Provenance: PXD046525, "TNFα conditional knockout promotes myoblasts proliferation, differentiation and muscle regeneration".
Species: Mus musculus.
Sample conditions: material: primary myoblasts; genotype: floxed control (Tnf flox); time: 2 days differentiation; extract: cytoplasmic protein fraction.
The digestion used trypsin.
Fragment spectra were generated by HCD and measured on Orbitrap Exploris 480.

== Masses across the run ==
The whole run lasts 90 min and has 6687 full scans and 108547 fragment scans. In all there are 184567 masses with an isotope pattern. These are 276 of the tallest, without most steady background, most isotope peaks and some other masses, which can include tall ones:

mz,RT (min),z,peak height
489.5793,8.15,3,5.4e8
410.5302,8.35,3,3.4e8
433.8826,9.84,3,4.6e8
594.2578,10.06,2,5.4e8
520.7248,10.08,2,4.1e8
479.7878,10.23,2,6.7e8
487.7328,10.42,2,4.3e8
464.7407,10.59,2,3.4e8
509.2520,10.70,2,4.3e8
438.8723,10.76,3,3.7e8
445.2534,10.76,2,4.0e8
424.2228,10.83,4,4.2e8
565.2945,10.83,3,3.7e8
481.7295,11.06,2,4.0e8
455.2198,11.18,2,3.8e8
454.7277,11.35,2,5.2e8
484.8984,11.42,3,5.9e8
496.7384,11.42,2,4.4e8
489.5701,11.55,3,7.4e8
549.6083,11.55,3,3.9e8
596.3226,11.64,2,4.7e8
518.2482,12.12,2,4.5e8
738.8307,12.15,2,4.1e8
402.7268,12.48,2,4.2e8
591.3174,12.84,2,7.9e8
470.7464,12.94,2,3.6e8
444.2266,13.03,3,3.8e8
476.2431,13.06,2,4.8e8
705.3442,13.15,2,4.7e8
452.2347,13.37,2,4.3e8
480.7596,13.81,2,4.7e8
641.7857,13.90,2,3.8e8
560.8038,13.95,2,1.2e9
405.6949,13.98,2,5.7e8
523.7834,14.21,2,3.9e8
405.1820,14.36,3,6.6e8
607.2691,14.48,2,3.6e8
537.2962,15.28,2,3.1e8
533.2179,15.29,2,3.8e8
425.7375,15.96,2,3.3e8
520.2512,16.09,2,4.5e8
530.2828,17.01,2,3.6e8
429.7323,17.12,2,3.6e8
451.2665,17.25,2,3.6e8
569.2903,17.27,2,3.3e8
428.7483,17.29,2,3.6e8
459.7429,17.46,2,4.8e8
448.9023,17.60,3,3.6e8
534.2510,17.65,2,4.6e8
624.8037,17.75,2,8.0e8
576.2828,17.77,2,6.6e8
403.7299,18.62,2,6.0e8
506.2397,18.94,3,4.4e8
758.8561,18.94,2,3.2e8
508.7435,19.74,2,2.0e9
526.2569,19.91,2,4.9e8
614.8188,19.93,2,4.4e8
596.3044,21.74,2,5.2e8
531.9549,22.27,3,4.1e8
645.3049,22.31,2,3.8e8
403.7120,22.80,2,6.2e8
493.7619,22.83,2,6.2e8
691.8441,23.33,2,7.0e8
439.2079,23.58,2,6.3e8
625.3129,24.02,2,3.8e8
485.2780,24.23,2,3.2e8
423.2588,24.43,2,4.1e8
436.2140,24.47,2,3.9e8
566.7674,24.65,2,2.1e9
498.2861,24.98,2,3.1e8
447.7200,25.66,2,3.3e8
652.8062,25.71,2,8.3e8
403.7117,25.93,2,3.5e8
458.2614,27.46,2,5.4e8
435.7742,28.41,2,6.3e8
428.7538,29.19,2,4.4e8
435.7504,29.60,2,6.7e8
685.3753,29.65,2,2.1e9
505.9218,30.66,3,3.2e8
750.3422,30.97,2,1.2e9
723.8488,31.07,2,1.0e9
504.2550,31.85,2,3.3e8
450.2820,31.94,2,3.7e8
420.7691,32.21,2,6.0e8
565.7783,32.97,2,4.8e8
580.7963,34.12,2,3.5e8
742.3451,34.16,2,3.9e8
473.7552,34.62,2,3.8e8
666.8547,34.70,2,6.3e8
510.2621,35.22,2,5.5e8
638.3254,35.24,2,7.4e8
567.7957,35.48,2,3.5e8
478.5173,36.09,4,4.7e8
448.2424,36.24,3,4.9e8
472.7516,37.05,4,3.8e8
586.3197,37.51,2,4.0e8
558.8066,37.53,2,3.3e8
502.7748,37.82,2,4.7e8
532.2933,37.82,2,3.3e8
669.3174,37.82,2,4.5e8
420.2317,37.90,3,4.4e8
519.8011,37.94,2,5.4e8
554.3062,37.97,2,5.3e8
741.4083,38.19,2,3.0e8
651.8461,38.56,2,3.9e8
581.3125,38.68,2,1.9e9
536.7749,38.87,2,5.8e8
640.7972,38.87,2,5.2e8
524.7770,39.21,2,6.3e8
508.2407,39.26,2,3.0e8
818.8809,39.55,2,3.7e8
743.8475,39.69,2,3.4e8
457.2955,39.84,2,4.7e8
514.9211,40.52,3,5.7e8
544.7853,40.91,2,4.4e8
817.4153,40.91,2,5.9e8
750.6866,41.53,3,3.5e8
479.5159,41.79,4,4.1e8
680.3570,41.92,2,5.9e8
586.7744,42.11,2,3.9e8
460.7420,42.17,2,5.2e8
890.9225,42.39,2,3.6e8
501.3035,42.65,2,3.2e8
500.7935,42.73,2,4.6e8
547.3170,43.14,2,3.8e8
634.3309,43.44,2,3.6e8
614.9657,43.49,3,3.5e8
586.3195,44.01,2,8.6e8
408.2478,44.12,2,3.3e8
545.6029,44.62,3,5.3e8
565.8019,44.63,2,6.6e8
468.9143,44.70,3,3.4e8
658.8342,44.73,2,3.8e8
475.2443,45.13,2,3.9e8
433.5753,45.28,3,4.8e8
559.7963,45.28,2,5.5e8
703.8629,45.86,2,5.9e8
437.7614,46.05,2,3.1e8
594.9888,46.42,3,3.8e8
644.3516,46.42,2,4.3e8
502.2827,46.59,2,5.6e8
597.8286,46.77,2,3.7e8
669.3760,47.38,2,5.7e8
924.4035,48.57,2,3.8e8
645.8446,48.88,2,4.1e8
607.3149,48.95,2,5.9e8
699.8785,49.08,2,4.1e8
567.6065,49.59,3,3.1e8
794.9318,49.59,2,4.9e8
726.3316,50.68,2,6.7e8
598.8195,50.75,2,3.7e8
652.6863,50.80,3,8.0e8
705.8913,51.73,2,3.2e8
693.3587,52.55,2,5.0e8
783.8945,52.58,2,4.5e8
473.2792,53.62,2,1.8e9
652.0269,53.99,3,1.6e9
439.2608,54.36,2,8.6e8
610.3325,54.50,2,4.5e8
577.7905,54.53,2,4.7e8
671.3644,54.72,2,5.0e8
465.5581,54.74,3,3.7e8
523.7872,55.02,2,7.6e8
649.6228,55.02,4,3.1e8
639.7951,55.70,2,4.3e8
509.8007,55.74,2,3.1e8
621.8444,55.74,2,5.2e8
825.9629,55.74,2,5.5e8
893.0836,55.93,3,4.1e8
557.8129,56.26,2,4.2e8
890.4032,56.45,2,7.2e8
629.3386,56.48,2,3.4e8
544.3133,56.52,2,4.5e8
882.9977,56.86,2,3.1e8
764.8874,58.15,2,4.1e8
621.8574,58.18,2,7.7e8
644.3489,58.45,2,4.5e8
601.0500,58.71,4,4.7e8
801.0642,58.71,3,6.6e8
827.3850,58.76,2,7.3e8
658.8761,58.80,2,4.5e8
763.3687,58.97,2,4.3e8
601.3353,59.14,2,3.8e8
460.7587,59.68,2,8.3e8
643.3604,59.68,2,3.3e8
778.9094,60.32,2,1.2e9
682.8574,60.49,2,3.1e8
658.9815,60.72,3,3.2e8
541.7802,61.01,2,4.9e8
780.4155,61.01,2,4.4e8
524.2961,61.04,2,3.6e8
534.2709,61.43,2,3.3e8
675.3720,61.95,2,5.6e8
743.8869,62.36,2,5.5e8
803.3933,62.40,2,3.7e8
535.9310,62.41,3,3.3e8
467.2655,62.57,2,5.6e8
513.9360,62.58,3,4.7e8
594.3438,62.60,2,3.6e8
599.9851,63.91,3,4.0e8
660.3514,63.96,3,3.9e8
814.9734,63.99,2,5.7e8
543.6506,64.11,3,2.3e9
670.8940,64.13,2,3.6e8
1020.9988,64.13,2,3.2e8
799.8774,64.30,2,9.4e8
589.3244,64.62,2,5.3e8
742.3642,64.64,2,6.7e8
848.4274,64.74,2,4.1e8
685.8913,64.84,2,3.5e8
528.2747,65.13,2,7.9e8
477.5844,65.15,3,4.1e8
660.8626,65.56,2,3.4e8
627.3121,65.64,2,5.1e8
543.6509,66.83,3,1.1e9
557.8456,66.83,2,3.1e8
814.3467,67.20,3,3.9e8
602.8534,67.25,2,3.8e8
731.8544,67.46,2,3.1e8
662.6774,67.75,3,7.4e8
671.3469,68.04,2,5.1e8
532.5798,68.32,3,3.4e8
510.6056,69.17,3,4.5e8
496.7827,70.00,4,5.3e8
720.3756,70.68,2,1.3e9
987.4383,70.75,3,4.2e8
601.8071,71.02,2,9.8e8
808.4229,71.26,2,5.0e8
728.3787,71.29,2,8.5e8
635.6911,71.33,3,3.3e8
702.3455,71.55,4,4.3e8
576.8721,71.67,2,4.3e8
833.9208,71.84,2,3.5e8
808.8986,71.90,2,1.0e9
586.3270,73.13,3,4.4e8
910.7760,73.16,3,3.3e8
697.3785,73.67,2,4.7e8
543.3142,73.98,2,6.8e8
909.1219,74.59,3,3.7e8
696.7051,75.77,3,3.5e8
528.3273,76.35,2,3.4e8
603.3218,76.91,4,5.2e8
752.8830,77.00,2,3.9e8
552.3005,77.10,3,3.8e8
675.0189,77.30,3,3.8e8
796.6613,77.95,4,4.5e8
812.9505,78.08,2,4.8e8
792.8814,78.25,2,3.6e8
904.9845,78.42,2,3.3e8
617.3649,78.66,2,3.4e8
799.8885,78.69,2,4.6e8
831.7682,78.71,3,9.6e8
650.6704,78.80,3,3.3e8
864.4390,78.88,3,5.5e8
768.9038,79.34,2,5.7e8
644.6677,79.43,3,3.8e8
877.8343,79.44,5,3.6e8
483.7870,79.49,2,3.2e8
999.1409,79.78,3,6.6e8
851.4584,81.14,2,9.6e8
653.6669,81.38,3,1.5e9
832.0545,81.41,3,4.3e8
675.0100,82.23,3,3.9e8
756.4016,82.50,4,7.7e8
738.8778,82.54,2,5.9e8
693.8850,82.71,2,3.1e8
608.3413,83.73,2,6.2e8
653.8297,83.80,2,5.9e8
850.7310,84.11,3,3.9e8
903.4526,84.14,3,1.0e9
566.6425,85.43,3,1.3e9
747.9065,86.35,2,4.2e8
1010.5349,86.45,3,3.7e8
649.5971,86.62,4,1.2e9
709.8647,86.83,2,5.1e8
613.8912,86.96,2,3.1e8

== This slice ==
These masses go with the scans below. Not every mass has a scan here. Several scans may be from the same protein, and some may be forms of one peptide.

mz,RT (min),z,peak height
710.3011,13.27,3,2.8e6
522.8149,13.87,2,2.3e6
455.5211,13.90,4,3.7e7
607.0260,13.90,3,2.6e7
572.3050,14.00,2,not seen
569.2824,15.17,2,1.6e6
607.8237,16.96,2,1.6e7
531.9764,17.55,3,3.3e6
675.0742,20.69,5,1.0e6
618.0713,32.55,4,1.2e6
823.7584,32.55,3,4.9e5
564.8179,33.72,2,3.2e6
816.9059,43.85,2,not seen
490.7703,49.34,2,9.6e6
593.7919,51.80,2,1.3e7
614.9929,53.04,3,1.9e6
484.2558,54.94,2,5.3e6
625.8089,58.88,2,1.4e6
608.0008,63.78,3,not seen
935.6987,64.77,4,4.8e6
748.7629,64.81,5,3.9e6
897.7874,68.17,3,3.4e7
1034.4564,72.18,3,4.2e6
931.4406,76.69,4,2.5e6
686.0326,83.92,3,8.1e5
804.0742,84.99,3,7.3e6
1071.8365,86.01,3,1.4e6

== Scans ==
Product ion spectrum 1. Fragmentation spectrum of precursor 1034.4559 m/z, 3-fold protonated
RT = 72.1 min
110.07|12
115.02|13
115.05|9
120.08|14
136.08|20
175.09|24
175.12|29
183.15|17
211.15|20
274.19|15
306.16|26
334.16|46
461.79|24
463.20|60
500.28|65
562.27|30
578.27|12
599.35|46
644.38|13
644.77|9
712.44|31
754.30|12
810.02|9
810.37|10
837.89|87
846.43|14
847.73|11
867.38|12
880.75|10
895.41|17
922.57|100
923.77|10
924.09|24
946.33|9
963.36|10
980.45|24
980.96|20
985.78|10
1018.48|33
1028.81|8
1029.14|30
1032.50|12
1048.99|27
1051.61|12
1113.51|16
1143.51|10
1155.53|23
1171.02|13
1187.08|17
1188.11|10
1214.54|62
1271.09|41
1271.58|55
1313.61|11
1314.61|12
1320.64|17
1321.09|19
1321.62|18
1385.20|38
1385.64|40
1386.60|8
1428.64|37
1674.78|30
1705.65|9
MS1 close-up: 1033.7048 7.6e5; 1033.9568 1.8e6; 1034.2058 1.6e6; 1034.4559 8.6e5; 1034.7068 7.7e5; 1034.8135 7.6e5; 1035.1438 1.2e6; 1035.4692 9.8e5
Leading candidate: not identified
Several fragments fit a peptide of similar m/z: AEGQSC[Carbamidomethyl]ESNPNLGYPC[Carbamidomethyl]NHVMLSC[Carbamidomethyl]C[Carbamidomethyl]EGEEPLIVPEVR, charge 4, m/z 1033.70; its peaks: 175.12 is y_1 | 274.19 is y_2 | 500.28 is y_4 | 599.35 is y_5 | 712.44 is y_6 | 922.57 is y_8 | 1051.61 is y_9

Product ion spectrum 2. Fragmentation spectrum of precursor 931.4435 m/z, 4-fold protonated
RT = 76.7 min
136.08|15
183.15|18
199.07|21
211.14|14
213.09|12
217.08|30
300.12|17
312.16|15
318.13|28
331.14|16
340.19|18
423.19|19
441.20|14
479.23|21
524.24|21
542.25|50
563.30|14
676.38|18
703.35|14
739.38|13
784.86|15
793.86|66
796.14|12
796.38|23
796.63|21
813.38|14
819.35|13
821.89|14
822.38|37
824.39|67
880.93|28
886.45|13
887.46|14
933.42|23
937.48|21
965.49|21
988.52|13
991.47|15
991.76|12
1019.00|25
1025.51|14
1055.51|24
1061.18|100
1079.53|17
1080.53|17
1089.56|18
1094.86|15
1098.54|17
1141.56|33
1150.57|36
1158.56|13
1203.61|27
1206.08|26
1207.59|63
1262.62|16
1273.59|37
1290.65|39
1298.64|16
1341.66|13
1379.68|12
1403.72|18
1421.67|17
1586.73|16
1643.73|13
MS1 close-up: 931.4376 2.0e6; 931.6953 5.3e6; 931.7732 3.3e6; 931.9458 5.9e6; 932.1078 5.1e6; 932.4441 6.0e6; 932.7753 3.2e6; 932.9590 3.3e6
Leading candidate: [Gln->pyro-Glu]-QLSETPLEC[Carbamidomethyl]SALESSAYILPHRPDNIESC[Carbamidomethyl]THGK (0.90)
Peak assignments: 1061.18 is y_28^3 | 824.39 is y_14^2 | 542.25 is b_5 | 1141.56 is y_20^2 | 318.13 is SET internal | 880.93 is y_15^2 | 1206.08 is y_21^2 | 1019.00 is y_17^2 | 937.48 is y_16^2 | 524.24 is b_5-H2O | 423.19 is b_4-H2O | 340.19 is PLE internal | 1421.67 is y_25^2 | 300.12 is SET-H2O internal | 1262.62 is y_22^2 | 136.08 is immonium Y | 312.16 is b_3 | 1094.86 is y_29^3 | 703.35 is y_18^3 | 441.20 is b_4 | 1341.66 is y_24^2

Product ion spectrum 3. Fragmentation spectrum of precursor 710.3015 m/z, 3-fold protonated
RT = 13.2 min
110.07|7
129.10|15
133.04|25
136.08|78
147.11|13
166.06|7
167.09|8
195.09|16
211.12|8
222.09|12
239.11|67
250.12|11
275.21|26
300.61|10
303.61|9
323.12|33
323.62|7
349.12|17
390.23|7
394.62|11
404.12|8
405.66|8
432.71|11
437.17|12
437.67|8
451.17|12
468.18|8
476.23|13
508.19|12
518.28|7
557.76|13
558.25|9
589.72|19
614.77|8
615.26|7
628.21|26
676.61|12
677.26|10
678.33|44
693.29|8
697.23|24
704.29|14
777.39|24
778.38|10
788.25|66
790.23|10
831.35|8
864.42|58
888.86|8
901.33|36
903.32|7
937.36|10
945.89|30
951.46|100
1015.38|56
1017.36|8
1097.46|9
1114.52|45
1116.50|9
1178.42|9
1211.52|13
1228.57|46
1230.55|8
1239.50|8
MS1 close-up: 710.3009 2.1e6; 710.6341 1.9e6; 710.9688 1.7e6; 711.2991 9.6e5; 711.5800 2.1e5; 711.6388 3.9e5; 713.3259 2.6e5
Leading candidate: THNDC[Carbamidomethyl]C[Carbamidomethyl]INYSSVC[Carbamidomethyl]QDKK (0.99)
Peak assignments: 951.46 is y_8 | 136.08 is immonium Y | 239.11 is b_2 | 788.25 is b_6 | 864.42 is y_7 | 1015.38 is b_8 | 1228.57 is y_10 | 1114.52 is y_9 | 678.33 is y_5 | 901.33 is b_7 | 945.89 is y_15^2 | 275.21 is y_2 | 628.21 is b_5 | 133.04 is immonium C(cam) | 777.39 is y_6 | 589.72 is b_9^2 | 129.10 is y_1-H2O | 704.29 is precursor-H2O^3 | 1211.52 is y_10-NH3 | 147.11 is y_1 | 557.76 is y_9^2 | 476.23 is y_8^2 | 508.19 is b_8^2 | 451.17 is b_7^2 | 394.62 is b_6^2 | 432.71 is y_7^2 | 937.36 is y_15-NH3^2 | 1178.42 is b_9 | 888.86 is y_14^2 | 468.18 is b_4 | 614.77 is y_10^2 | 831.35 is y_13^2 | 211.12 is a_2 | 390.23 is y_3 | 518.28 is y_4 | 110.07 is immonium H

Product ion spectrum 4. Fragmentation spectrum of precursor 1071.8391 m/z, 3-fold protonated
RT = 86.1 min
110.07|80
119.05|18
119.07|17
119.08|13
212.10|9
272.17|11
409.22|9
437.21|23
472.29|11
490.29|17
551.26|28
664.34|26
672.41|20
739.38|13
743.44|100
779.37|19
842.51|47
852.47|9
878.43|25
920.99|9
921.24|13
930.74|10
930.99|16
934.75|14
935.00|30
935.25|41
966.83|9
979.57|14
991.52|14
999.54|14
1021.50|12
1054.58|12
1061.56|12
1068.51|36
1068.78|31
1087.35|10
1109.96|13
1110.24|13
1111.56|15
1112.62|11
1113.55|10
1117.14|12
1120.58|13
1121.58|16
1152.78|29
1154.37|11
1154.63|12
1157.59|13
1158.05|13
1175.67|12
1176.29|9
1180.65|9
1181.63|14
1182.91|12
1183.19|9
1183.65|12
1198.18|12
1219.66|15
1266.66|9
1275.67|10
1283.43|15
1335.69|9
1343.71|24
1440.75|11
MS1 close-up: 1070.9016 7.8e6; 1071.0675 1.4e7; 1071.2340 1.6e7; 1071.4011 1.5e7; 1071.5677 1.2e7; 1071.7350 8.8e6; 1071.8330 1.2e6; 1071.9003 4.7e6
Leading candidate: KYC[Carbamidomethyl]GSGFHGSDNLFSNMQALFIGYGPAFK (0.60)
Peak assignments: 110.07 is immonium H | 999.54 is y_9 | 739.38 is y_7 | 1183.65 is y_11 | 1112.62 is y_10 | 852.47 is y_8

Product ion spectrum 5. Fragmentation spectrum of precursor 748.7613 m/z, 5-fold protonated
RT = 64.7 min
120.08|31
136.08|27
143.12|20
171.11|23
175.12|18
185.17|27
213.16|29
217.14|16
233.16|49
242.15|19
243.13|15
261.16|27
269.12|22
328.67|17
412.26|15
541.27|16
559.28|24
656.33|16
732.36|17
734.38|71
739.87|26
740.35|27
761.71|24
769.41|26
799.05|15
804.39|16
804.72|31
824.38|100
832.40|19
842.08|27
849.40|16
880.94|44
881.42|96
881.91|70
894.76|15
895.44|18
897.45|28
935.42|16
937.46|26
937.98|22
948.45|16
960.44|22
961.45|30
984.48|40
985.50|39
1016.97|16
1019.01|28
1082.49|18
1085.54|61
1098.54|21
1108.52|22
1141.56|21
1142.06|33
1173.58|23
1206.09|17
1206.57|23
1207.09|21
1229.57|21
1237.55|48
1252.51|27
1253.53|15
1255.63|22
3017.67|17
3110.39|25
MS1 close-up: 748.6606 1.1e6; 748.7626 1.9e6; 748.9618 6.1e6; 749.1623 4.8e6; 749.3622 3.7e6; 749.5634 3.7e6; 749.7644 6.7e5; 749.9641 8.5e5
Compared with scan 2, the neutral mass is about 17.03 Da heavier. Shared peaks include that scan's y_14^2, y_15^2, y_16^2, y_17^2, y_20^2 and y_21^2. Shifted by that mass: that scan's b_5 to 559.28.
Leading candidate: QLSETPLEC[Carbamidomethyl]SALESSAYILPHRPDNIESC[Carbamidomethyl]THGK (0.90)
Peak assignments: 824.38 is y_14^2 | 881.42 is b_8-NH3 | 880.94 is y_15^2 | 1142.06 is y_20^2+i | 804.72 is y_21^3+i | 1019.01 is y_17^2 | 136.08 is immonium Y | 842.08 is y_22^3 | 937.46 is y_16^2 | 769.41 is b_7 | 559.28 is b_5 | 1141.56 is y_20^2 | 242.15 is b_2 | 1206.09 is y_21^2 | 732.36 is y_19^3 | 804.39 is y_21^3 | 541.27 is b_5-H2O | 656.33 is b_6 | 894.76 is y_24^3

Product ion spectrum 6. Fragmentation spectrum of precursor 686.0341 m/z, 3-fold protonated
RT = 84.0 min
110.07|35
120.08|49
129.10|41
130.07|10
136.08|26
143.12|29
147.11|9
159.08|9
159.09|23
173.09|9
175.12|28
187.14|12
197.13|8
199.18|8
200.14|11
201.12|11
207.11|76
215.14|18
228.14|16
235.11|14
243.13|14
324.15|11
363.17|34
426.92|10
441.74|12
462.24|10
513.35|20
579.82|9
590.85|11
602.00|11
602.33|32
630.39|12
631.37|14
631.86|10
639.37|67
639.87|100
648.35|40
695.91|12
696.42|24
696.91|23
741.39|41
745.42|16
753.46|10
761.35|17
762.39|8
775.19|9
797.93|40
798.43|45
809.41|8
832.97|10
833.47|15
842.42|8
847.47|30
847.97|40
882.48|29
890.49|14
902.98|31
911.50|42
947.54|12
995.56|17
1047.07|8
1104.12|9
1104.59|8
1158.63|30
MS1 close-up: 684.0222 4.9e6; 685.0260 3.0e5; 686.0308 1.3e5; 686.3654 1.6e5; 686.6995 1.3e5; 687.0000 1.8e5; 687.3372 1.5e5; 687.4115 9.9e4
Leading candidate: SFQVIWHYLHDTLLQR (0.99)
Peak assignments: 207.11 is a_2 | 120.08 is immonium F | 798.43 is y_12^2+i | 911.50 is y_14^2 | 741.39 is y_11^2 | 648.35 is y_10^2 | 797.93 is y_12^2 | 847.97 is y_13^2+i | 110.07 is immonium H | 363.17 is b_3 | 902.98 is y_14-NH3^2 | 1158.63 is y_9 | 847.47 is y_13^2 | 882.48 is y_7 | 175.12 is y_1 | 136.08 is immonium Y | 159.09 is immonium W | 215.14 is TL internal | 995.56 is y_8 | 745.42 is y_6 | 228.14 is QV internal | 235.11 is b_2 | 187.14 is TL-CO internal | 441.74 is y_7^2 | 630.39 is y_5 | 200.14 is QV-CO internal | 324.15 is WH internal | 462.24 is b_4 | 579.82 is y_9^2 | 197.13 is TL-H2O internal

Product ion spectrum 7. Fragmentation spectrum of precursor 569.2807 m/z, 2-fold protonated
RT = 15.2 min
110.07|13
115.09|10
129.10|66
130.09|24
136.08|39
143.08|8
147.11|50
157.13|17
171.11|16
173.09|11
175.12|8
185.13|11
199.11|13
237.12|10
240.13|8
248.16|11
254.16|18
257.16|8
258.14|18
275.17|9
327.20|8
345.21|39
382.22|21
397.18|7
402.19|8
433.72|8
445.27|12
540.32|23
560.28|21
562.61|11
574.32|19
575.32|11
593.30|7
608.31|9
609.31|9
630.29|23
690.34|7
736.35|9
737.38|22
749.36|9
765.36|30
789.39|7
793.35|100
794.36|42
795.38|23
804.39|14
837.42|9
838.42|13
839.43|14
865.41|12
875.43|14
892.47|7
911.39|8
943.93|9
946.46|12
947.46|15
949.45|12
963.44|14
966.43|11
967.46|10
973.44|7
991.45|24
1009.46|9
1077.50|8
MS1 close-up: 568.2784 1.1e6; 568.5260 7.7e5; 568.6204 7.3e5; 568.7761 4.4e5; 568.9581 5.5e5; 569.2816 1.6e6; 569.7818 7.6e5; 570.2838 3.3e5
Leading candidate: NMRPMYPTK (0.99)
Peak assignments: 793.35 is b_6 | 129.10 is y_1-H2O | 147.11 is y_1 | 136.08 is immonium Y | 345.21 is y_3 | 765.36 is a_6 | 130.09 is y_1-NH3 | 991.45 is b_8 | 630.29 is b_5 | 560.28 is precursor-H2O^2 | 248.16 is y_2 | 402.19 is b_3 | 327.20 is y_3-H2O | 397.18 is b_6^2 | 892.47 is y_7 | 973.44 is b_8-H2O
Probably co-isolated: KAVESLMAANEEKER, charge 3, m/z 568.96; its peaks: 175.12 is y_1 | 690.34 is y_5 | 804.39 is y_6 | 875.43 is y_7 | 946.46 is y_8 | 1077.50 is y_9

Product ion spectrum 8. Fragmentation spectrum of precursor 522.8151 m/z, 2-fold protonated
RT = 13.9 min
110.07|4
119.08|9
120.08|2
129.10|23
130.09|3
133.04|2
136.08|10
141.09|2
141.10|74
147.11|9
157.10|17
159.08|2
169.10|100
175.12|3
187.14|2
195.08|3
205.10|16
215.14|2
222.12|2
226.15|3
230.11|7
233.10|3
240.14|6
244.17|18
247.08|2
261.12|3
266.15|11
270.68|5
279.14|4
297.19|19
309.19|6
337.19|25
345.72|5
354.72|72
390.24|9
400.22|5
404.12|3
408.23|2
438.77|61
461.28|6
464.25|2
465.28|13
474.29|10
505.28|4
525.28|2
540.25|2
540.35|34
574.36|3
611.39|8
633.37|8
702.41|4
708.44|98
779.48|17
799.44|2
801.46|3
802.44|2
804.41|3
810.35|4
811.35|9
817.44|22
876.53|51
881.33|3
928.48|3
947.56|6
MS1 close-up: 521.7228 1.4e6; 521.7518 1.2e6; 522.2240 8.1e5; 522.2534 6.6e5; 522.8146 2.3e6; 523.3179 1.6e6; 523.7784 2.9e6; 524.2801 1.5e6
Leading candidate: PAPAPAPAKPK (0.99)
Peak assignments: 169.10 is b_2 | 708.44 is y_7 | 141.10 is a_2 | 354.72 is y_7^2 | 438.77 is y_9^2 | 876.53 is y_9 | 540.35 is y_5 | 337.19 is b_4 | 129.10 is y_1-H2O | 297.19 is PAK internal | 244.17 is y_2 | 779.48 is y_8 | 465.28 is PAPAK internal | 266.15 is b_3 | 474.29 is y_10^2 | 147.11 is y_1 | 390.24 is y_8^2 | 611.39 is y_6 | 947.56 is y_10 | 240.14 is APA internal | 309.19 is a_4 | 270.68 is y_5^2 | 505.28 is b_6 | 801.46 is b_9 | 226.15 is y_2-H2O | 130.09 is y_1-NH3

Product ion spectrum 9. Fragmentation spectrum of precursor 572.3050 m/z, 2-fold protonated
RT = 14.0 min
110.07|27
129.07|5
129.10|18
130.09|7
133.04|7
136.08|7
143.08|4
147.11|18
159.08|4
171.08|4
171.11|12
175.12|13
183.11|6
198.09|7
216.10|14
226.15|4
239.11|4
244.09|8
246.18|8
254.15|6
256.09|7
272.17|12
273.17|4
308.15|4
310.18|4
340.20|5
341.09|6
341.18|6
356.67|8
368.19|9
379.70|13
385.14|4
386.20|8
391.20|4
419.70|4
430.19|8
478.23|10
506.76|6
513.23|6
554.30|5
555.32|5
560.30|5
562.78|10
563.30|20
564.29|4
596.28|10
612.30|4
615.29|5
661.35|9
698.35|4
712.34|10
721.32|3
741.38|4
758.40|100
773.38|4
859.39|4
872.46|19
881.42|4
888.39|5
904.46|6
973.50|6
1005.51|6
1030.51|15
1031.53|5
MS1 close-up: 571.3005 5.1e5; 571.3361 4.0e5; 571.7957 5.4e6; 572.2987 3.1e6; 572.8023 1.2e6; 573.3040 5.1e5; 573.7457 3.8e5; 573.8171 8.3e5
Leading candidate: LGTNPTNAEVK (0.99)
Peak assignments: 758.40 is y_7 | 563.30 is precursor-H2O^2 | 872.46 is y_8 | 129.10 is y_1-H2O | 147.11 is y_1 | 1030.51 is y_10 | 216.10 is TN internal | 379.70 is y_7^2 | 171.11 is b_2 | 368.19 is b_4-H2O | 661.35 is y_6 | 386.20 is b_4 | 246.18 is y_2 | 130.09 is y_1-NH3 | 198.09 is TN-H2O internal | 513.23 is PTNAE internal | 506.76 is y_10-H2O^2 | 973.50 is y_9 | 254.15 is b_3-H2O | 560.30 is y_5 | 612.30 is PTNAEV internal | 698.35 is b_7 | 159.08 is GT internal | 741.38 is y_7-NH3

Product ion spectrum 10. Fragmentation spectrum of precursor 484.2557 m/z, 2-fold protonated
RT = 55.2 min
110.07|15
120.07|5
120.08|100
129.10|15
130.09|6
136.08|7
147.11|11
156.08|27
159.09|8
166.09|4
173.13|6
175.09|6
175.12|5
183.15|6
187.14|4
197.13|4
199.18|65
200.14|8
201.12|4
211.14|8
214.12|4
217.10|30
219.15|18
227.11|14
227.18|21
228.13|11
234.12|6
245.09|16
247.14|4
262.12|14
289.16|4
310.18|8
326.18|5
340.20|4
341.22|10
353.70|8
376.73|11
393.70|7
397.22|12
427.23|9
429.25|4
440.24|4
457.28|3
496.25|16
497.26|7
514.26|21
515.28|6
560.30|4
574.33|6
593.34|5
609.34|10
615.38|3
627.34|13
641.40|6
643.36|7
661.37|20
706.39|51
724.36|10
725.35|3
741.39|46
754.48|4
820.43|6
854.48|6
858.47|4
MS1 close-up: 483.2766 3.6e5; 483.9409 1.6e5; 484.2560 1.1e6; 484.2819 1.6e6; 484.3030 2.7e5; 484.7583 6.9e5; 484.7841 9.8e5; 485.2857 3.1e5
Leading candidate: FNPLWYK (0.99)
Peak assignments: 120.08 is immonium F | 706.39 is y_5 | 245.09 is b_2-NH3 | 496.25 is y_3 | 129.10 is y_1-H2O | 262.12 is b_2 | 397.22 is PLW internal | 147.11 is y_1 | 609.34 is y_4 | 353.70 is y_5^2 | 159.09 is immonium W | 310.18 is y_2 | 136.08 is immonium Y | 820.43 is y_6 | 234.12 is a_2 | 130.09 is y_1-NH3

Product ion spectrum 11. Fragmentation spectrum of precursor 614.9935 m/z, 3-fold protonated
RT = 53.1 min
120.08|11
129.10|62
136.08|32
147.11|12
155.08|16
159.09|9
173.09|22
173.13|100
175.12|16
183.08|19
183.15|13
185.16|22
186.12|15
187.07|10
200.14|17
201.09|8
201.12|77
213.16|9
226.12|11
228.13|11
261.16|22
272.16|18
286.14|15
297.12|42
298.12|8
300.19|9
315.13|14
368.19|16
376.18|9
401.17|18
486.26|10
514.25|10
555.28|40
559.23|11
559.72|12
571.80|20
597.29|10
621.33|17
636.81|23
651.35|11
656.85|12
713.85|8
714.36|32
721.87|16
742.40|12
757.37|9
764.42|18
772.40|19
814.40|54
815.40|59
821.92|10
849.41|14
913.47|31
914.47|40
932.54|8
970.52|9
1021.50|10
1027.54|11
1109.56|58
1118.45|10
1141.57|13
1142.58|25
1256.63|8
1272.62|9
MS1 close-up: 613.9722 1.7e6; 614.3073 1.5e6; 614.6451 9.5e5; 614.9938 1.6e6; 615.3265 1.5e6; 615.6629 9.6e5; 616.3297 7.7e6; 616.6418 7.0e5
Leading candidate: SIVTGLYPESHGIIDNK (0.99)
Peak assignments: 173.13 is a_2 | 201.12 is b_2 | 129.10 is y_1-H2O | 1109.56 is y_10 | 555.28 is y_10^2 | 136.08 is immonium Y | 636.81 is y_11^2 | 261.16 is y_2 | 772.40 is y_14^2 | 272.16 is TGL internal | 721.87 is y_13^2 | 147.11 is y_1 | 821.92 is y_15^2 | 1272.62 is y_11 | 300.19 is b_3 | 376.18 is y_3

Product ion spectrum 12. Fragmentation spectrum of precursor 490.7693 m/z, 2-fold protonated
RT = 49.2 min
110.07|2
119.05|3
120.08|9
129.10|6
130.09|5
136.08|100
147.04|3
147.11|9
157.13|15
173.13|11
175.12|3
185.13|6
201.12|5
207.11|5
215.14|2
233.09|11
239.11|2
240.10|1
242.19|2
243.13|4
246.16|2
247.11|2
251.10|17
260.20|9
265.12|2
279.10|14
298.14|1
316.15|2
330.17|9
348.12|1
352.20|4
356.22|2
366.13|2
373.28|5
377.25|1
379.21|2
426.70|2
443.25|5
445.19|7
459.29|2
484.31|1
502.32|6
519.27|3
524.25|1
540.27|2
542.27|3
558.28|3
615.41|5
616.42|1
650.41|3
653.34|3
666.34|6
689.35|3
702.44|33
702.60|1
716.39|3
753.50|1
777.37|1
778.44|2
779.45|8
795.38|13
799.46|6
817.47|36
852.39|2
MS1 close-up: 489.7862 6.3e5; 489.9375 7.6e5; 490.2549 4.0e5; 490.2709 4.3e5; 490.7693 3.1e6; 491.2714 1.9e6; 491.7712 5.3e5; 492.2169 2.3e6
Leading candidate: YDSLEILK (0.99)
Peak assignments: 136.08 is immonium Y | 817.47 is y_7 | 702.44 is y_6 | 251.10 is a_2 | 279.10 is b_2 | 173.13 is SL-CO internal | 260.20 is y_2 | 330.17 is SLE internal | 147.11 is y_1 | 445.19 is DSLE internal | 502.32 is y_4 | 799.46 is y_7-H2O | 129.10 is y_1-H2O | 201.12 is SL internal | 373.28 is y_3 | 443.25 is SLEI internal | 615.41 is y_5 | 130.09 is y_1-NH3 | 243.13 is LE internal | 356.22 is LEI internal | 366.13 is b_3 | 316.15 is DSL internal | 242.19 is y_2-H2O | 215.14 is LE-CO internal | 484.31 is y_4-H2O | 298.14 is DSL-H2O internal | 348.12 is b_3-H2O
Probably co-isolated: THLPGFVEQAGALK, charge 3, m/z 489.94; its peaks: 239.11 is b_2 | 352.20 is b_3 | 459.29 is y_5 | 653.34 is b_6 | 716.39 is y_7

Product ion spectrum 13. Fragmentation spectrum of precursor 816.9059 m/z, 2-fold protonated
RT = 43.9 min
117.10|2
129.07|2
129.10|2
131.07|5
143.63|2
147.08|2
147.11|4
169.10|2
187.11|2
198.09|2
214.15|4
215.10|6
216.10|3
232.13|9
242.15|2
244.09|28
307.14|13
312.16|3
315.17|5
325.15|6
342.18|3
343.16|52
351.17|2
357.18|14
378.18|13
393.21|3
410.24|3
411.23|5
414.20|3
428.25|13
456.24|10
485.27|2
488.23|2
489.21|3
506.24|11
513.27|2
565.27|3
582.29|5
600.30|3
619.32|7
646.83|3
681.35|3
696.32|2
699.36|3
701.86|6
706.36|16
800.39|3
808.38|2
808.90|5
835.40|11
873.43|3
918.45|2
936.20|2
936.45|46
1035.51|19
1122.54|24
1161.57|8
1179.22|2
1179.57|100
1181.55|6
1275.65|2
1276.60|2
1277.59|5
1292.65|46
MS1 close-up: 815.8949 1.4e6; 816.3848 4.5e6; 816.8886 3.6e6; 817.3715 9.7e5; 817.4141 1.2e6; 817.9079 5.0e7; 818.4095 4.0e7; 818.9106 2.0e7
Leading candidate: unidentified
Several fragments fit a peptide of similar m/z: VNQIGSVTESLQAC[Carbamidomethyl]K, charge 2, m/z 817.42; its peaks: 147.11 is y_1 | 307.14 is y_2 | 342.18 is b_3 | 378.18 is y_3 | 506.24 is y_4 | 619.32 is y_5 | 706.36 is y_6 | 835.40 is y_7 | 936.45 is y_8 | 1035.51 is y_9 | 1122.54 is y_10 | 1179.57 is y_11 | 1292.65 is y_12

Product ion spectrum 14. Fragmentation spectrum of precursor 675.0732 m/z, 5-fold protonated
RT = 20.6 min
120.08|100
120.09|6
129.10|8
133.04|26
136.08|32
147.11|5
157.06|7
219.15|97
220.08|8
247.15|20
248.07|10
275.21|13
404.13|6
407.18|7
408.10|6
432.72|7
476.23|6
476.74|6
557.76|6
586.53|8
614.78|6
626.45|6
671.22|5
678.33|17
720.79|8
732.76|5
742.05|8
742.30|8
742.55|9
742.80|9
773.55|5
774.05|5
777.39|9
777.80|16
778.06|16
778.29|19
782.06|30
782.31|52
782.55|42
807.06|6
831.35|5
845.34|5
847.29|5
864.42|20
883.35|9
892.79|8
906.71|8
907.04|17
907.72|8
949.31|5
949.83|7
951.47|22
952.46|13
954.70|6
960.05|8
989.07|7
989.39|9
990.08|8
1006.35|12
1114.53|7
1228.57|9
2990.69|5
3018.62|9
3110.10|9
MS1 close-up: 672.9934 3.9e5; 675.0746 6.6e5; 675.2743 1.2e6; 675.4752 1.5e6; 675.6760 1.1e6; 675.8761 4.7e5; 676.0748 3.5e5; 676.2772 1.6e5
Against scan 3, this peptide measures about 1242.45 Da heavier. Shared peaks include that scan's y_7^2, y_8, y_8^2, y_9, y_9^2, y_10, y_10^2 and y_13^2.
Leading candidate: FVC[Carbamidomethyl]SC[Carbamidomethyl]ADDC[Carbamidomethyl]KTHNDC[Carbamidomethyl]C[Carbamidomethyl]INYSSVC[Carbamidomethyl]QDKK (0.99)
Peak assignments: 120.08 is immonium F | 219.15 is a_2 | 136.08 is immonium Y | 133.04 is immonium C(cam) | 951.47 is y_8 | 864.42 is y_7 | 247.15 is b_2 | 678.33 is y_5 | 907.04 is y_22^3+i | 275.21 is y_2 | 248.07 is C[Carbamidomethyl]S internal | 1228.57 is y_10 | 777.39 is y_6 | 129.10 is y_1-H2O | 220.08 is C[Carbamidomethyl]S-CO internal | 960.05 is y_23^3 | 906.71 is y_22^3 | 1114.53 is y_9 | 432.72 is y_7^2 | 989.07 is y_24^3 | 407.18 is b_3 | 476.74 is y_8^2+i | 404.13 is C[Carbamidomethyl]QD internal | 614.78 is y_10^2 | 476.23 is y_8^2 | 557.76 is y_9^2 | 408.10 is C[Carbamidomethyl]SC[Carbamidomethyl] internal | 732.76 is b_12-NH3^2 | 147.11 is y_1 | 831.35 is y_13^2

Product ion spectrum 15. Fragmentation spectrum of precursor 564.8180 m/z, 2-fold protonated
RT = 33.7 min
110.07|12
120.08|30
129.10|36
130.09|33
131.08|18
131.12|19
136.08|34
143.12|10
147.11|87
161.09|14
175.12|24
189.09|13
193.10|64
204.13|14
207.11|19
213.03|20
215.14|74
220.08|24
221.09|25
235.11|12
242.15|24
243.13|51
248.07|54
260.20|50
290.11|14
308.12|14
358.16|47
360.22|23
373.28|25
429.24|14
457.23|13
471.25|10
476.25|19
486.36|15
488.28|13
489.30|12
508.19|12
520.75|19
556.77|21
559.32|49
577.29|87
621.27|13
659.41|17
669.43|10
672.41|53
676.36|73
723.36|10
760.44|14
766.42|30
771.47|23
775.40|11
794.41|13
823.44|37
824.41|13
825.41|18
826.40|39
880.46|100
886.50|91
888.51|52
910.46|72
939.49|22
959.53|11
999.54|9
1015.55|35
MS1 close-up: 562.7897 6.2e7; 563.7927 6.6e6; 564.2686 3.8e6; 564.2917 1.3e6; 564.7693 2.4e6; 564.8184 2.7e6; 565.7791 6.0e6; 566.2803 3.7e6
Leading candidate: IEDVIAQGVGK (0.99)
Peak assignments: 886.50 is y_9 | 147.11 is y_1 | 215.14 is a_2 | 672.41 is y_7 | 243.13 is b_2 | 559.32 is y_6 | 358.16 is b_3 | 129.10 is y_1-H2O | 1015.55 is y_10 | 130.09 is y_1-NH3 | 360.22 is y_4 | 771.47 is y_8 | 429.24 is a_4 | 204.13 is y_2 | 457.23 is b_4 | 488.28 is y_5 | 471.25 is y_5-NH3

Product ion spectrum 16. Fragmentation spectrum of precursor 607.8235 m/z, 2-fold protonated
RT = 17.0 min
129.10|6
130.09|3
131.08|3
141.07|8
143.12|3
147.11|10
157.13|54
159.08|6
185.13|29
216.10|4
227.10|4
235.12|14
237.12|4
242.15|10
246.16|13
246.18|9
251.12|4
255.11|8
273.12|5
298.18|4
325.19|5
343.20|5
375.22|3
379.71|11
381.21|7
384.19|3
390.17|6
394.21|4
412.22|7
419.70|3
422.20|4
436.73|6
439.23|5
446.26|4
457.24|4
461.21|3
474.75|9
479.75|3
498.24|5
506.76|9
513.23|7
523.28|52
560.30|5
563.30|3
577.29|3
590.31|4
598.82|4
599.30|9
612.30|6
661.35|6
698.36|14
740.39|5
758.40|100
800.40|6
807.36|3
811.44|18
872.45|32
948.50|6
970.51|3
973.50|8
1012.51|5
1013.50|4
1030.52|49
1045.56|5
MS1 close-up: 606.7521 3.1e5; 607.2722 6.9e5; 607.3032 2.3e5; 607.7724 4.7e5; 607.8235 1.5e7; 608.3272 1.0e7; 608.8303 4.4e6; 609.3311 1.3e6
Relative to scan 9, the neutral mass is about 71.04 Da heavier. Shared peaks include scan 9's y_2, y_5, y_6, y_7, y_7^2, y_8, y_9 and y_10. Shifted by that mass: that scan's b_2 to 242.15 (b_3 here), b_4 to 457.24 (b_5 here).
Leading candidate: ALGTNPTNAEVK (0.99)
Peak assignments: 758.40 is y_7 | 157.13 is a_2 | 1030.52 is y_10 | 872.45 is y_8 | 185.13 is b_2 | 379.71 is y_7^2 | 242.15 is b_3 | 147.11 is y_1 | 506.76 is y_10-H2O^2 | 246.18 is y_2 | 255.11 is GTN-H2O internal | 973.50 is y_9 | 141.07 is GT-H2O internal | 513.23 is PTNAE internal | 612.30 is PTNAEV internal | 129.10 is y_1-H2O | 159.08 is GT internal | 436.73 is y_8^2 | 661.35 is y_6 | 1012.51 is y_10-H2O | 439.23 is b_5-H2O | 343.20 is b_4 | 273.12 is GTN internal | 560.30 is y_5 | 740.39 is y_7-H2O | 325.19 is b_4-H2O | 1013.50 is y_10-NH3 | 598.82 is precursor-H2O^2 | 446.26 is y_4 | 457.24 is b_5 | 216.10 is TN internal | 130.09 is y_1-NH3 | 563.30 is y_11-H2O^2 | 375.22 is y_3 | 131.08 is GT-CO internal | 384.19 is PTNA internal
Probably co-isolated: GIPHLVTHDAR, charge 2, m/z 608.33; its peaks: 246.16 is y_2 | 498.24 is y_4 | 698.36 is y_6 | 811.44 is y_7 | 948.50 is y_8 | 970.51 is b_9

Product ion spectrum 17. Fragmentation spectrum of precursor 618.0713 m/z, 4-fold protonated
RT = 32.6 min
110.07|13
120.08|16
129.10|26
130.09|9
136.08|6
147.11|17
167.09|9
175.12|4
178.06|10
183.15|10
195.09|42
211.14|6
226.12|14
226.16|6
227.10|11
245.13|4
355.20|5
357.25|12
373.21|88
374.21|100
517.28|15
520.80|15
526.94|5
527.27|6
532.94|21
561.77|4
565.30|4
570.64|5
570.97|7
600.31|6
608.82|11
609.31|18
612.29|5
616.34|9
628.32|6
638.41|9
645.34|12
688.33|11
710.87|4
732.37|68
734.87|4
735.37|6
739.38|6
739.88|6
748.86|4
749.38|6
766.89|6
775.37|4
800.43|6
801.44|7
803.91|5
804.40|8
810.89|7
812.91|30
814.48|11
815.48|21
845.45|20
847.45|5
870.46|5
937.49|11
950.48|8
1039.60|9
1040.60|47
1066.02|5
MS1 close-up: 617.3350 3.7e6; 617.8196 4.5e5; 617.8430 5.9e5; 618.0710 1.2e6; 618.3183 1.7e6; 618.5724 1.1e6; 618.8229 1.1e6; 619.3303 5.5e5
Leading candidate: KPIYNPSHPKEEGFLSQC[Carbamidomethyl]PIK (0.99)
Peak assignments: 732.37 is y_6 | 812.91 is b_14^2 | 129.10 is y_1-H2O | 845.45 is y_7 | 147.11 is y_1 | 120.08 is immonium F | 517.28 is y_4 | 110.07 is immonium H | 645.34 is y_5 | 357.25 is y_3 | 688.33 is PKEEGF internal | 937.49 is b_8 | 130.09 is y_1-NH3 | 616.34 is b_5 | 804.40 is b_14-NH3^2 | 800.43 is b_7 | 766.89 is y_13^2 | 739.88 is b_13^2+i | 739.38 is b_13^2 | 136.08 is immonium Y | 226.16 is b_2 | 628.32 is y_5-NH3 | 355.20 is PKE internal | 803.91 is b_14-H2O^2 | 1066.02 is y_18^2 | 710.87 is b_12^2

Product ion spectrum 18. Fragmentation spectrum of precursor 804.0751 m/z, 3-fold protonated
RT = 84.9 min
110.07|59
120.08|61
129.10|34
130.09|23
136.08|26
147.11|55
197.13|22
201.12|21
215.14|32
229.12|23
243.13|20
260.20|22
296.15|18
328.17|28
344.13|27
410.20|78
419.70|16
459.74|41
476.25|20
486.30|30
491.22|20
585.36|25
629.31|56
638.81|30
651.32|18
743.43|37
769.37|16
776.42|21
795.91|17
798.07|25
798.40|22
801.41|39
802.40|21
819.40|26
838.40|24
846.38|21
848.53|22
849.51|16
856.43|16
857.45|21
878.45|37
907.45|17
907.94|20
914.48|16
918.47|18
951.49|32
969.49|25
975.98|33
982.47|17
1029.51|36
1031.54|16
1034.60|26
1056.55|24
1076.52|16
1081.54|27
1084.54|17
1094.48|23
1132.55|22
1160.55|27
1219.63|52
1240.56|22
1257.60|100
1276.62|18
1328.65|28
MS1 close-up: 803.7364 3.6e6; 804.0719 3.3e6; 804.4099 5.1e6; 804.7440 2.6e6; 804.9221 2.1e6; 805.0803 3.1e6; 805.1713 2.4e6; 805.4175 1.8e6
Leading candidate: ELESPAAASLLAPMDLGEEPLEK (0.98)
Peak assignments: 1257.60 is y_11 | 629.31 is y_11^2 | 147.11 is y_1 | 801.41 is y_7 | 1029.51 is y_9 | 129.10 is y_1-H2O | 215.14 is a_2 | 951.49 is b_10-H2O | 486.30 is y_4 | 1328.65 is y_12 | 344.13 is PMD internal | 1160.55 is y_10 | 798.07 is precursor-H2O^3 | 969.49 is b_10 | 838.40 is b_9-H2O | 130.09 is y_1-NH3 | 798.40 is precursor-NH3^3 | 243.13 is b_2 | 1084.54 is y_21^2 | 769.37 is b_8 | 914.48 is y_8

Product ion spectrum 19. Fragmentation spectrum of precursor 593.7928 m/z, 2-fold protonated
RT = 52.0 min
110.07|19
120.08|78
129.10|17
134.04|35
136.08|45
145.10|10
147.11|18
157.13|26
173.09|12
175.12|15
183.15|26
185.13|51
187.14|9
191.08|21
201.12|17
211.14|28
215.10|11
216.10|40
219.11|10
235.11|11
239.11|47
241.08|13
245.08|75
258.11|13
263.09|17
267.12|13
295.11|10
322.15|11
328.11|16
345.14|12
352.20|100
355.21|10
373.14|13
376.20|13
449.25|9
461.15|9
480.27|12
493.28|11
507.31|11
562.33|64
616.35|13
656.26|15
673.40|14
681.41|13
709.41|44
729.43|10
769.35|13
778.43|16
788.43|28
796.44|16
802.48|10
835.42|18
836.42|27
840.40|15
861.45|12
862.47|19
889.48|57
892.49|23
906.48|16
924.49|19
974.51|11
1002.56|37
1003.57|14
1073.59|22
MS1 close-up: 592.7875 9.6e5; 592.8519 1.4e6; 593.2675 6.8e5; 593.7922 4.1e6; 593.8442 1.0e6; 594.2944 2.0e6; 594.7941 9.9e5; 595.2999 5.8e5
Leading candidate: THLPIFSQED (0.99)
Peak assignments: 352.20 is b_3 | 120.08 is immonium F | 245.08 is y_2-H2O | 562.33 is b_5 | 239.11 is b_2 | 709.41 is b_6 | 216.10 is SQ internal | 134.04 is y_1 | 211.14 is LP internal | 183.15 is LP-CO internal | 924.49 is b_8 | 110.07 is immonium H | 263.09 is y_2 | 796.44 is b_7 | 778.43 is b_7-H2O | 906.48 is b_8-H2O | 373.14 is y_3-H2O | 258.11 is QE internal | 681.41 is a_6 | 345.14 is SQE internal | 235.11 is FS internal | 355.21 is b_6^2 | 449.25 is b_4 | 461.15 is y_4-NH3
Probably co-isolated: IALTDNSLIAR, charge 2, m/z 593.84; its peaks: 175.12 is y_1 | 185.13 is b_2 | 673.40 is y_6 | 788.43 is y_7 | 889.48 is y_8 | 1002.56 is y_9 | 1073.59 is y_10

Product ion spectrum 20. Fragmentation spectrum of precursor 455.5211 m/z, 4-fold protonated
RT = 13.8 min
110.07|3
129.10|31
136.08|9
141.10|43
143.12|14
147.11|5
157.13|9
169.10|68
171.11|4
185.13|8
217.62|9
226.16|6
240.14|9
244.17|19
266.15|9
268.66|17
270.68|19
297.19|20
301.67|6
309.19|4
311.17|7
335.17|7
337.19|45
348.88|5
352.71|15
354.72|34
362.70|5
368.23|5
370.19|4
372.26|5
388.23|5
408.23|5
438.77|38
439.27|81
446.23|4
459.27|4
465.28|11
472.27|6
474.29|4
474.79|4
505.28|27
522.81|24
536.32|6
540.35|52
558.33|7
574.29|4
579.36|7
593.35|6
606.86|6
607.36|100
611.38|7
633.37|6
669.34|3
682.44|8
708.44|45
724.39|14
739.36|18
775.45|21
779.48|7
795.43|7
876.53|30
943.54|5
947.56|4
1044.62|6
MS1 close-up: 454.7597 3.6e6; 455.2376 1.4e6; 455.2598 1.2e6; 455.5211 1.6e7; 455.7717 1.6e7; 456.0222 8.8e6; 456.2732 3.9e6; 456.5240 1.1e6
Compared with scan 8, this peptide measures about 774.44 Da heavier. Shared peaks include scan 8's y_6, y_7, y_7^2, y_8, y_9, y_9^2, y_10 and y_10^2. Shifted by that mass: scan 8's b_2 to 943.54 (b_11 here).
Leading candidate: KPAAAPAPAPAPAPAPAKPK (0.99)
Peak assignments: 607.36 is b_7 | 439.27 is b_5 | 169.10 is PA internal | 540.35 is y_5 | 708.44 is y_7 | 337.19 is APAP internal | 141.10 is PA-CO internal | 438.77 is y_9^2 | 354.72 is y_7^2 | 129.10 is y_1-H2O | 876.53 is y_9 | 505.28 is PAPAPA internal | 522.81 is y_11^2 | 775.45 is b_9 | 297.19 is b_3 | 244.17 is y_2 | 270.68 is y_5^2 | 268.66 is b_6^2 | 352.71 is b_8^2 | 465.28 is PAPAK internal | 266.15 is PAP internal | 240.14 is PAA internal | 558.33 is y_12^2 | 611.38 is y_6 | 579.36 is a_7 | 779.48 is y_8 | 311.17 is PAAA internal | 226.16 is b_2 | 606.86 is y_13^2 | 472.27 is b_11^2 | 536.32 is b_6 | 1044.62 is y_11 | 943.54 is b_11 | 408.23 is PAAAP internal | 348.88 is y_11^3 | 372.26 is y_3 | 388.23 is b_9^2 | 368.23 is b_4 | 147.11 is y_1 | 474.29 is y_10^2 | 947.56 is y_10

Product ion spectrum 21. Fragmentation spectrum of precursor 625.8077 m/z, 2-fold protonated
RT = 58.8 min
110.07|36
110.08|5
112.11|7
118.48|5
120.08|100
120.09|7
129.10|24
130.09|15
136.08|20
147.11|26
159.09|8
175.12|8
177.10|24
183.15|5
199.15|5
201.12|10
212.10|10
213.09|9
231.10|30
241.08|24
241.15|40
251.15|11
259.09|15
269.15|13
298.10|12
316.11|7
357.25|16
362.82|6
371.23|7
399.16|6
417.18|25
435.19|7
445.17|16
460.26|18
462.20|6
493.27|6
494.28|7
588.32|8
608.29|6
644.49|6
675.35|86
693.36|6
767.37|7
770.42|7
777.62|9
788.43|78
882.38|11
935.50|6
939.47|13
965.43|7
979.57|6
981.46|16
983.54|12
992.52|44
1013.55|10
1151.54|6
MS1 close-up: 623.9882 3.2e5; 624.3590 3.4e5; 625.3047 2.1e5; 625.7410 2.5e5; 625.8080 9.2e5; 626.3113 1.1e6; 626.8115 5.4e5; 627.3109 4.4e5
Leading candidate: EEGFLSQCPIK (0.99)
Peak assignments: 120.08 is immonium F | 675.35 is y_6 | 788.43 is y_7 | 992.52 is y_9 | 231.10 is a_2 | 147.11 is y_1 | 241.08 is b_2-H2O | 129.10 is y_1-H2O | 460.26 is y_4 | 357.25 is y_3 | 445.17 is b_4-H2O | 259.09 is b_2 | 130.09 is y_1-NH3 | 298.10 is b_3-H2O | 201.12 is LS internal | 588.32 is y_5 | 316.11 is b_3 | 770.42 is y_7-H2O | 935.50 is y_8

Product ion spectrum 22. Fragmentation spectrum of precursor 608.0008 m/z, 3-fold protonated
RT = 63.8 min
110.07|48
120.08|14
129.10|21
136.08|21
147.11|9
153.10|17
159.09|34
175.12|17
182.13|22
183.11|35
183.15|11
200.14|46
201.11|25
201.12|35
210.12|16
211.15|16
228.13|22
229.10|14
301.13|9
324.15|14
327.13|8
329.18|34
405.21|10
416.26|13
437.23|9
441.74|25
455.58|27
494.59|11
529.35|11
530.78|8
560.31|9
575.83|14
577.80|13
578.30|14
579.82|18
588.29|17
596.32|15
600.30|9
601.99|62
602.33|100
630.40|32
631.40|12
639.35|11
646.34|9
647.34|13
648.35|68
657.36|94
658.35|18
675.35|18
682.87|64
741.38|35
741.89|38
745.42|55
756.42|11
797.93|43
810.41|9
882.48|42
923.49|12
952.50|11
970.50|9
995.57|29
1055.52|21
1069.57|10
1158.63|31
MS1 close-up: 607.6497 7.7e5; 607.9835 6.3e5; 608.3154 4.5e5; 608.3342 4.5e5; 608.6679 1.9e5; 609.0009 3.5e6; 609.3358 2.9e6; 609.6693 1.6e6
Compared with scan 6, this peptide measures about 234.10 Da lighter. Shared peaks include that scan's y_7, y_7^2, y_8, y_9, y_9^2, y_10^2, y_11^2 and y_12^2. Shifted by that mass: scan 6's b_4 to 228.13 (b_2 here).
Leading candidate: QVIWHYLHDTLLQR (0.99)
Peak assignments: 602.33 is precursor-NH3^3 | 648.35 is y_10^2 | 601.99 is precursor-H2O^3 | 745.42 is y_6 | 110.07 is immonium H | 200.14 is a_2 | 797.93 is y_12^2 | 882.48 is y_7 | 741.89 is y_11^2+i | 741.38 is y_11^2 | 159.09 is immonium W | 1158.63 is y_9 | 995.57 is y_8 | 441.74 is y_7^2 | 228.13 is b_2 | 136.08 is immonium Y | 579.82 is y_9^2 | 588.29 is b_9-NH3^2 | 175.12 is y_1 | 210.12 is b_2-H2O | 324.15 is WH internal | 416.26 is y_3 | 529.35 is y_4 | 494.59 is y_11^3 | 405.21 is b_6-H2O^2 | 437.23 is IWH internal | 301.13 is HY internal | 646.34 is b_5-H2O

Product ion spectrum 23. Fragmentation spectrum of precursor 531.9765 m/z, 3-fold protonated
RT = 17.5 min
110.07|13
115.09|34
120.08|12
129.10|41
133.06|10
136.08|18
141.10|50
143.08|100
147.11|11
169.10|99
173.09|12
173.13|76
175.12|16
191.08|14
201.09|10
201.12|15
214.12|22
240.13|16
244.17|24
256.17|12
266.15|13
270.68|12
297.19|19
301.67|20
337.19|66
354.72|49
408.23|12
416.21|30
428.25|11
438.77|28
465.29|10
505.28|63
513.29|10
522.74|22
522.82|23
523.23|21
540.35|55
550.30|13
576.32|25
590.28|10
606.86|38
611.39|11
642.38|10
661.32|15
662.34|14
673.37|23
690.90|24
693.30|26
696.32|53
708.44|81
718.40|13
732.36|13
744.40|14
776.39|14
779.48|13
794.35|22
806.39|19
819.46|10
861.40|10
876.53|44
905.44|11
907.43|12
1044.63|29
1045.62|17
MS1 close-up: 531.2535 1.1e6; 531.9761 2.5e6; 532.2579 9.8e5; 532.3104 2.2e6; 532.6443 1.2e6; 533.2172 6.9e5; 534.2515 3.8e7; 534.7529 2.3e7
Relative to scan 20, this peptide measures about 225.15 Da lighter. Recurring here: that scan's y_6, y_7, y_7^2, y_8, y_9, y_9^2, y_11^2 and y_13^2. Shifted by that mass: that scan's b_4 to 143.08 (b_2 here), b_5 to 214.12 (b_3 here), b_9 to 550.30 (b_7 here), b_11 to 718.40 (b_9 here).
Leading candidate: AAAPAPAPAPAPAPAKPK (0.99)
Peak assignments: 143.08 is b_2 | 708.44 is y_7 | 337.19 is APAP internal | 505.28 is PAPAPA internal | 540.35 is y_5 | 354.72 is y_7^2 | 876.53 is y_9 | 129.10 is y_1-H2O | 606.86 is y_13^2 | 115.09 is a_2 | 438.77 is y_9^2 | 244.17 is y_2 | 690.90 is y_15^2 | 522.82 is y_11^2 | 214.12 is b_3 | 297.19 is PAK internal | 240.13 is AAP internal | 550.30 is b_7 | 718.40 is b_9 | 266.15 is PAP internal | 779.48 is y_8 | 270.68 is y_5^2 | 611.39 is y_6 | 147.11 is y_1 | 642.38 is y_14^2

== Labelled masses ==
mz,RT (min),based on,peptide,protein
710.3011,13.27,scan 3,THNDC[Carbamidomethyl]C[Carbamidomethyl]INYSSVC[Carbamidomethyl]QDKK,Enpp1
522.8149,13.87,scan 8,PAPAPAPAKPK,Myl1
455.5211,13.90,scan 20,KPAAAPAPAPAPAPAPAKPK,Myl1
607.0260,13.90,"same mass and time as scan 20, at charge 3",KPAAAPAPAPAPAPAPAKPK,Myl1
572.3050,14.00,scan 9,LGTNPTNAEVK,Myl1
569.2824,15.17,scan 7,NMRPMYPTK,Enpp1
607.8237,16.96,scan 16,ALGTNPTNAEVK,Myl1
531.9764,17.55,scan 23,AAAPAPAPAPAPAPAKPK,Myl1
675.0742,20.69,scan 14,FVC[Carbamidomethyl]SC[Carbamidomethyl]ADDC[Carbamidomethyl]KTHNDC[Carbamidomethyl]C[Carbamidomethyl]INYSSVC[Carbamidomethyl]QDKK,Enpp1
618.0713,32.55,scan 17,KPIYNPSHPKEEGFLSQC[Carbamidomethyl]PIK,Enpp1
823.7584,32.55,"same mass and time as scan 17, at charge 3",KPIYNPSHPKEEGFLSQC[Carbamidomethyl]PIK,Enpp1
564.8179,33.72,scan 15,IEDVIAQGVGK,Rplp2
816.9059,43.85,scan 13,no label,-
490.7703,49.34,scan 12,YDSLEILK,Enpp1
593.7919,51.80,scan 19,THLPIFSQED,Enpp1
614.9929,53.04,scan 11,SIVTGLYPESHGIIDNK,Enpp1
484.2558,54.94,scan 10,FNPLWYK,Enpp1
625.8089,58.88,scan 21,EEGFLSQCPIK,Enpp1
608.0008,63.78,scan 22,QVIWHYLHDTLLQR,Enpp1
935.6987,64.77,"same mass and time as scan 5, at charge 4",QLSETPLEC[Carbamidomethyl]SALESSAYILPHRPDNIESC[Carbamidomethyl]THGK,Enpp1
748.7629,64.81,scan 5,QLSETPLEC[Carbamidomethyl]SALESSAYILPHRPDNIESC[Carbamidomethyl]THGK,Enpp1
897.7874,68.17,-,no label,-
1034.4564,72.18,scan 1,no label,-
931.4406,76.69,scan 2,[Gln->pyro-Glu]-QLSETPLEC[Carbamidomethyl]SALESSAYILPHRPDNIESC[Carbamidomethyl]THGK,Enpp1
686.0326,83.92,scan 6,SFQVIWHYLHDTLLQR,Enpp1
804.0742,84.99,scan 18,ELESPAAASLLAPMDLGEEPLEK,Enpp1
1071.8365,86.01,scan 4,KYC[Carbamidomethyl]GSGFHGSDNLFSNMQALFIGYGPAFK (uncertain),"Enpp1, if the peptide is right"

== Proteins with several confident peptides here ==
- Scans 2, 3, 5, 6, 7, 10, 11, 12, 14, 17, 18, 19, 21 and 22: 13 peptides of Ectonucleotide pyrophosphatase/phosphodiesterase family member 1 (Enpp1, P06802). These scans cover residues 22-44, 144-170, 229-237, 244-260, 278-284, 579-599, 749-764, 788-795, 821-853 and 897-906 of its 906 residues. Scan 4 may belong here too.
- Scans 8, 9, 16, 20 and 23: 5 peptides of Myosin light chain 1/3, skeletal muscle isoform (Myl1, P05977). These scans cover residues 9-28 and 75-86 of its 188 residues.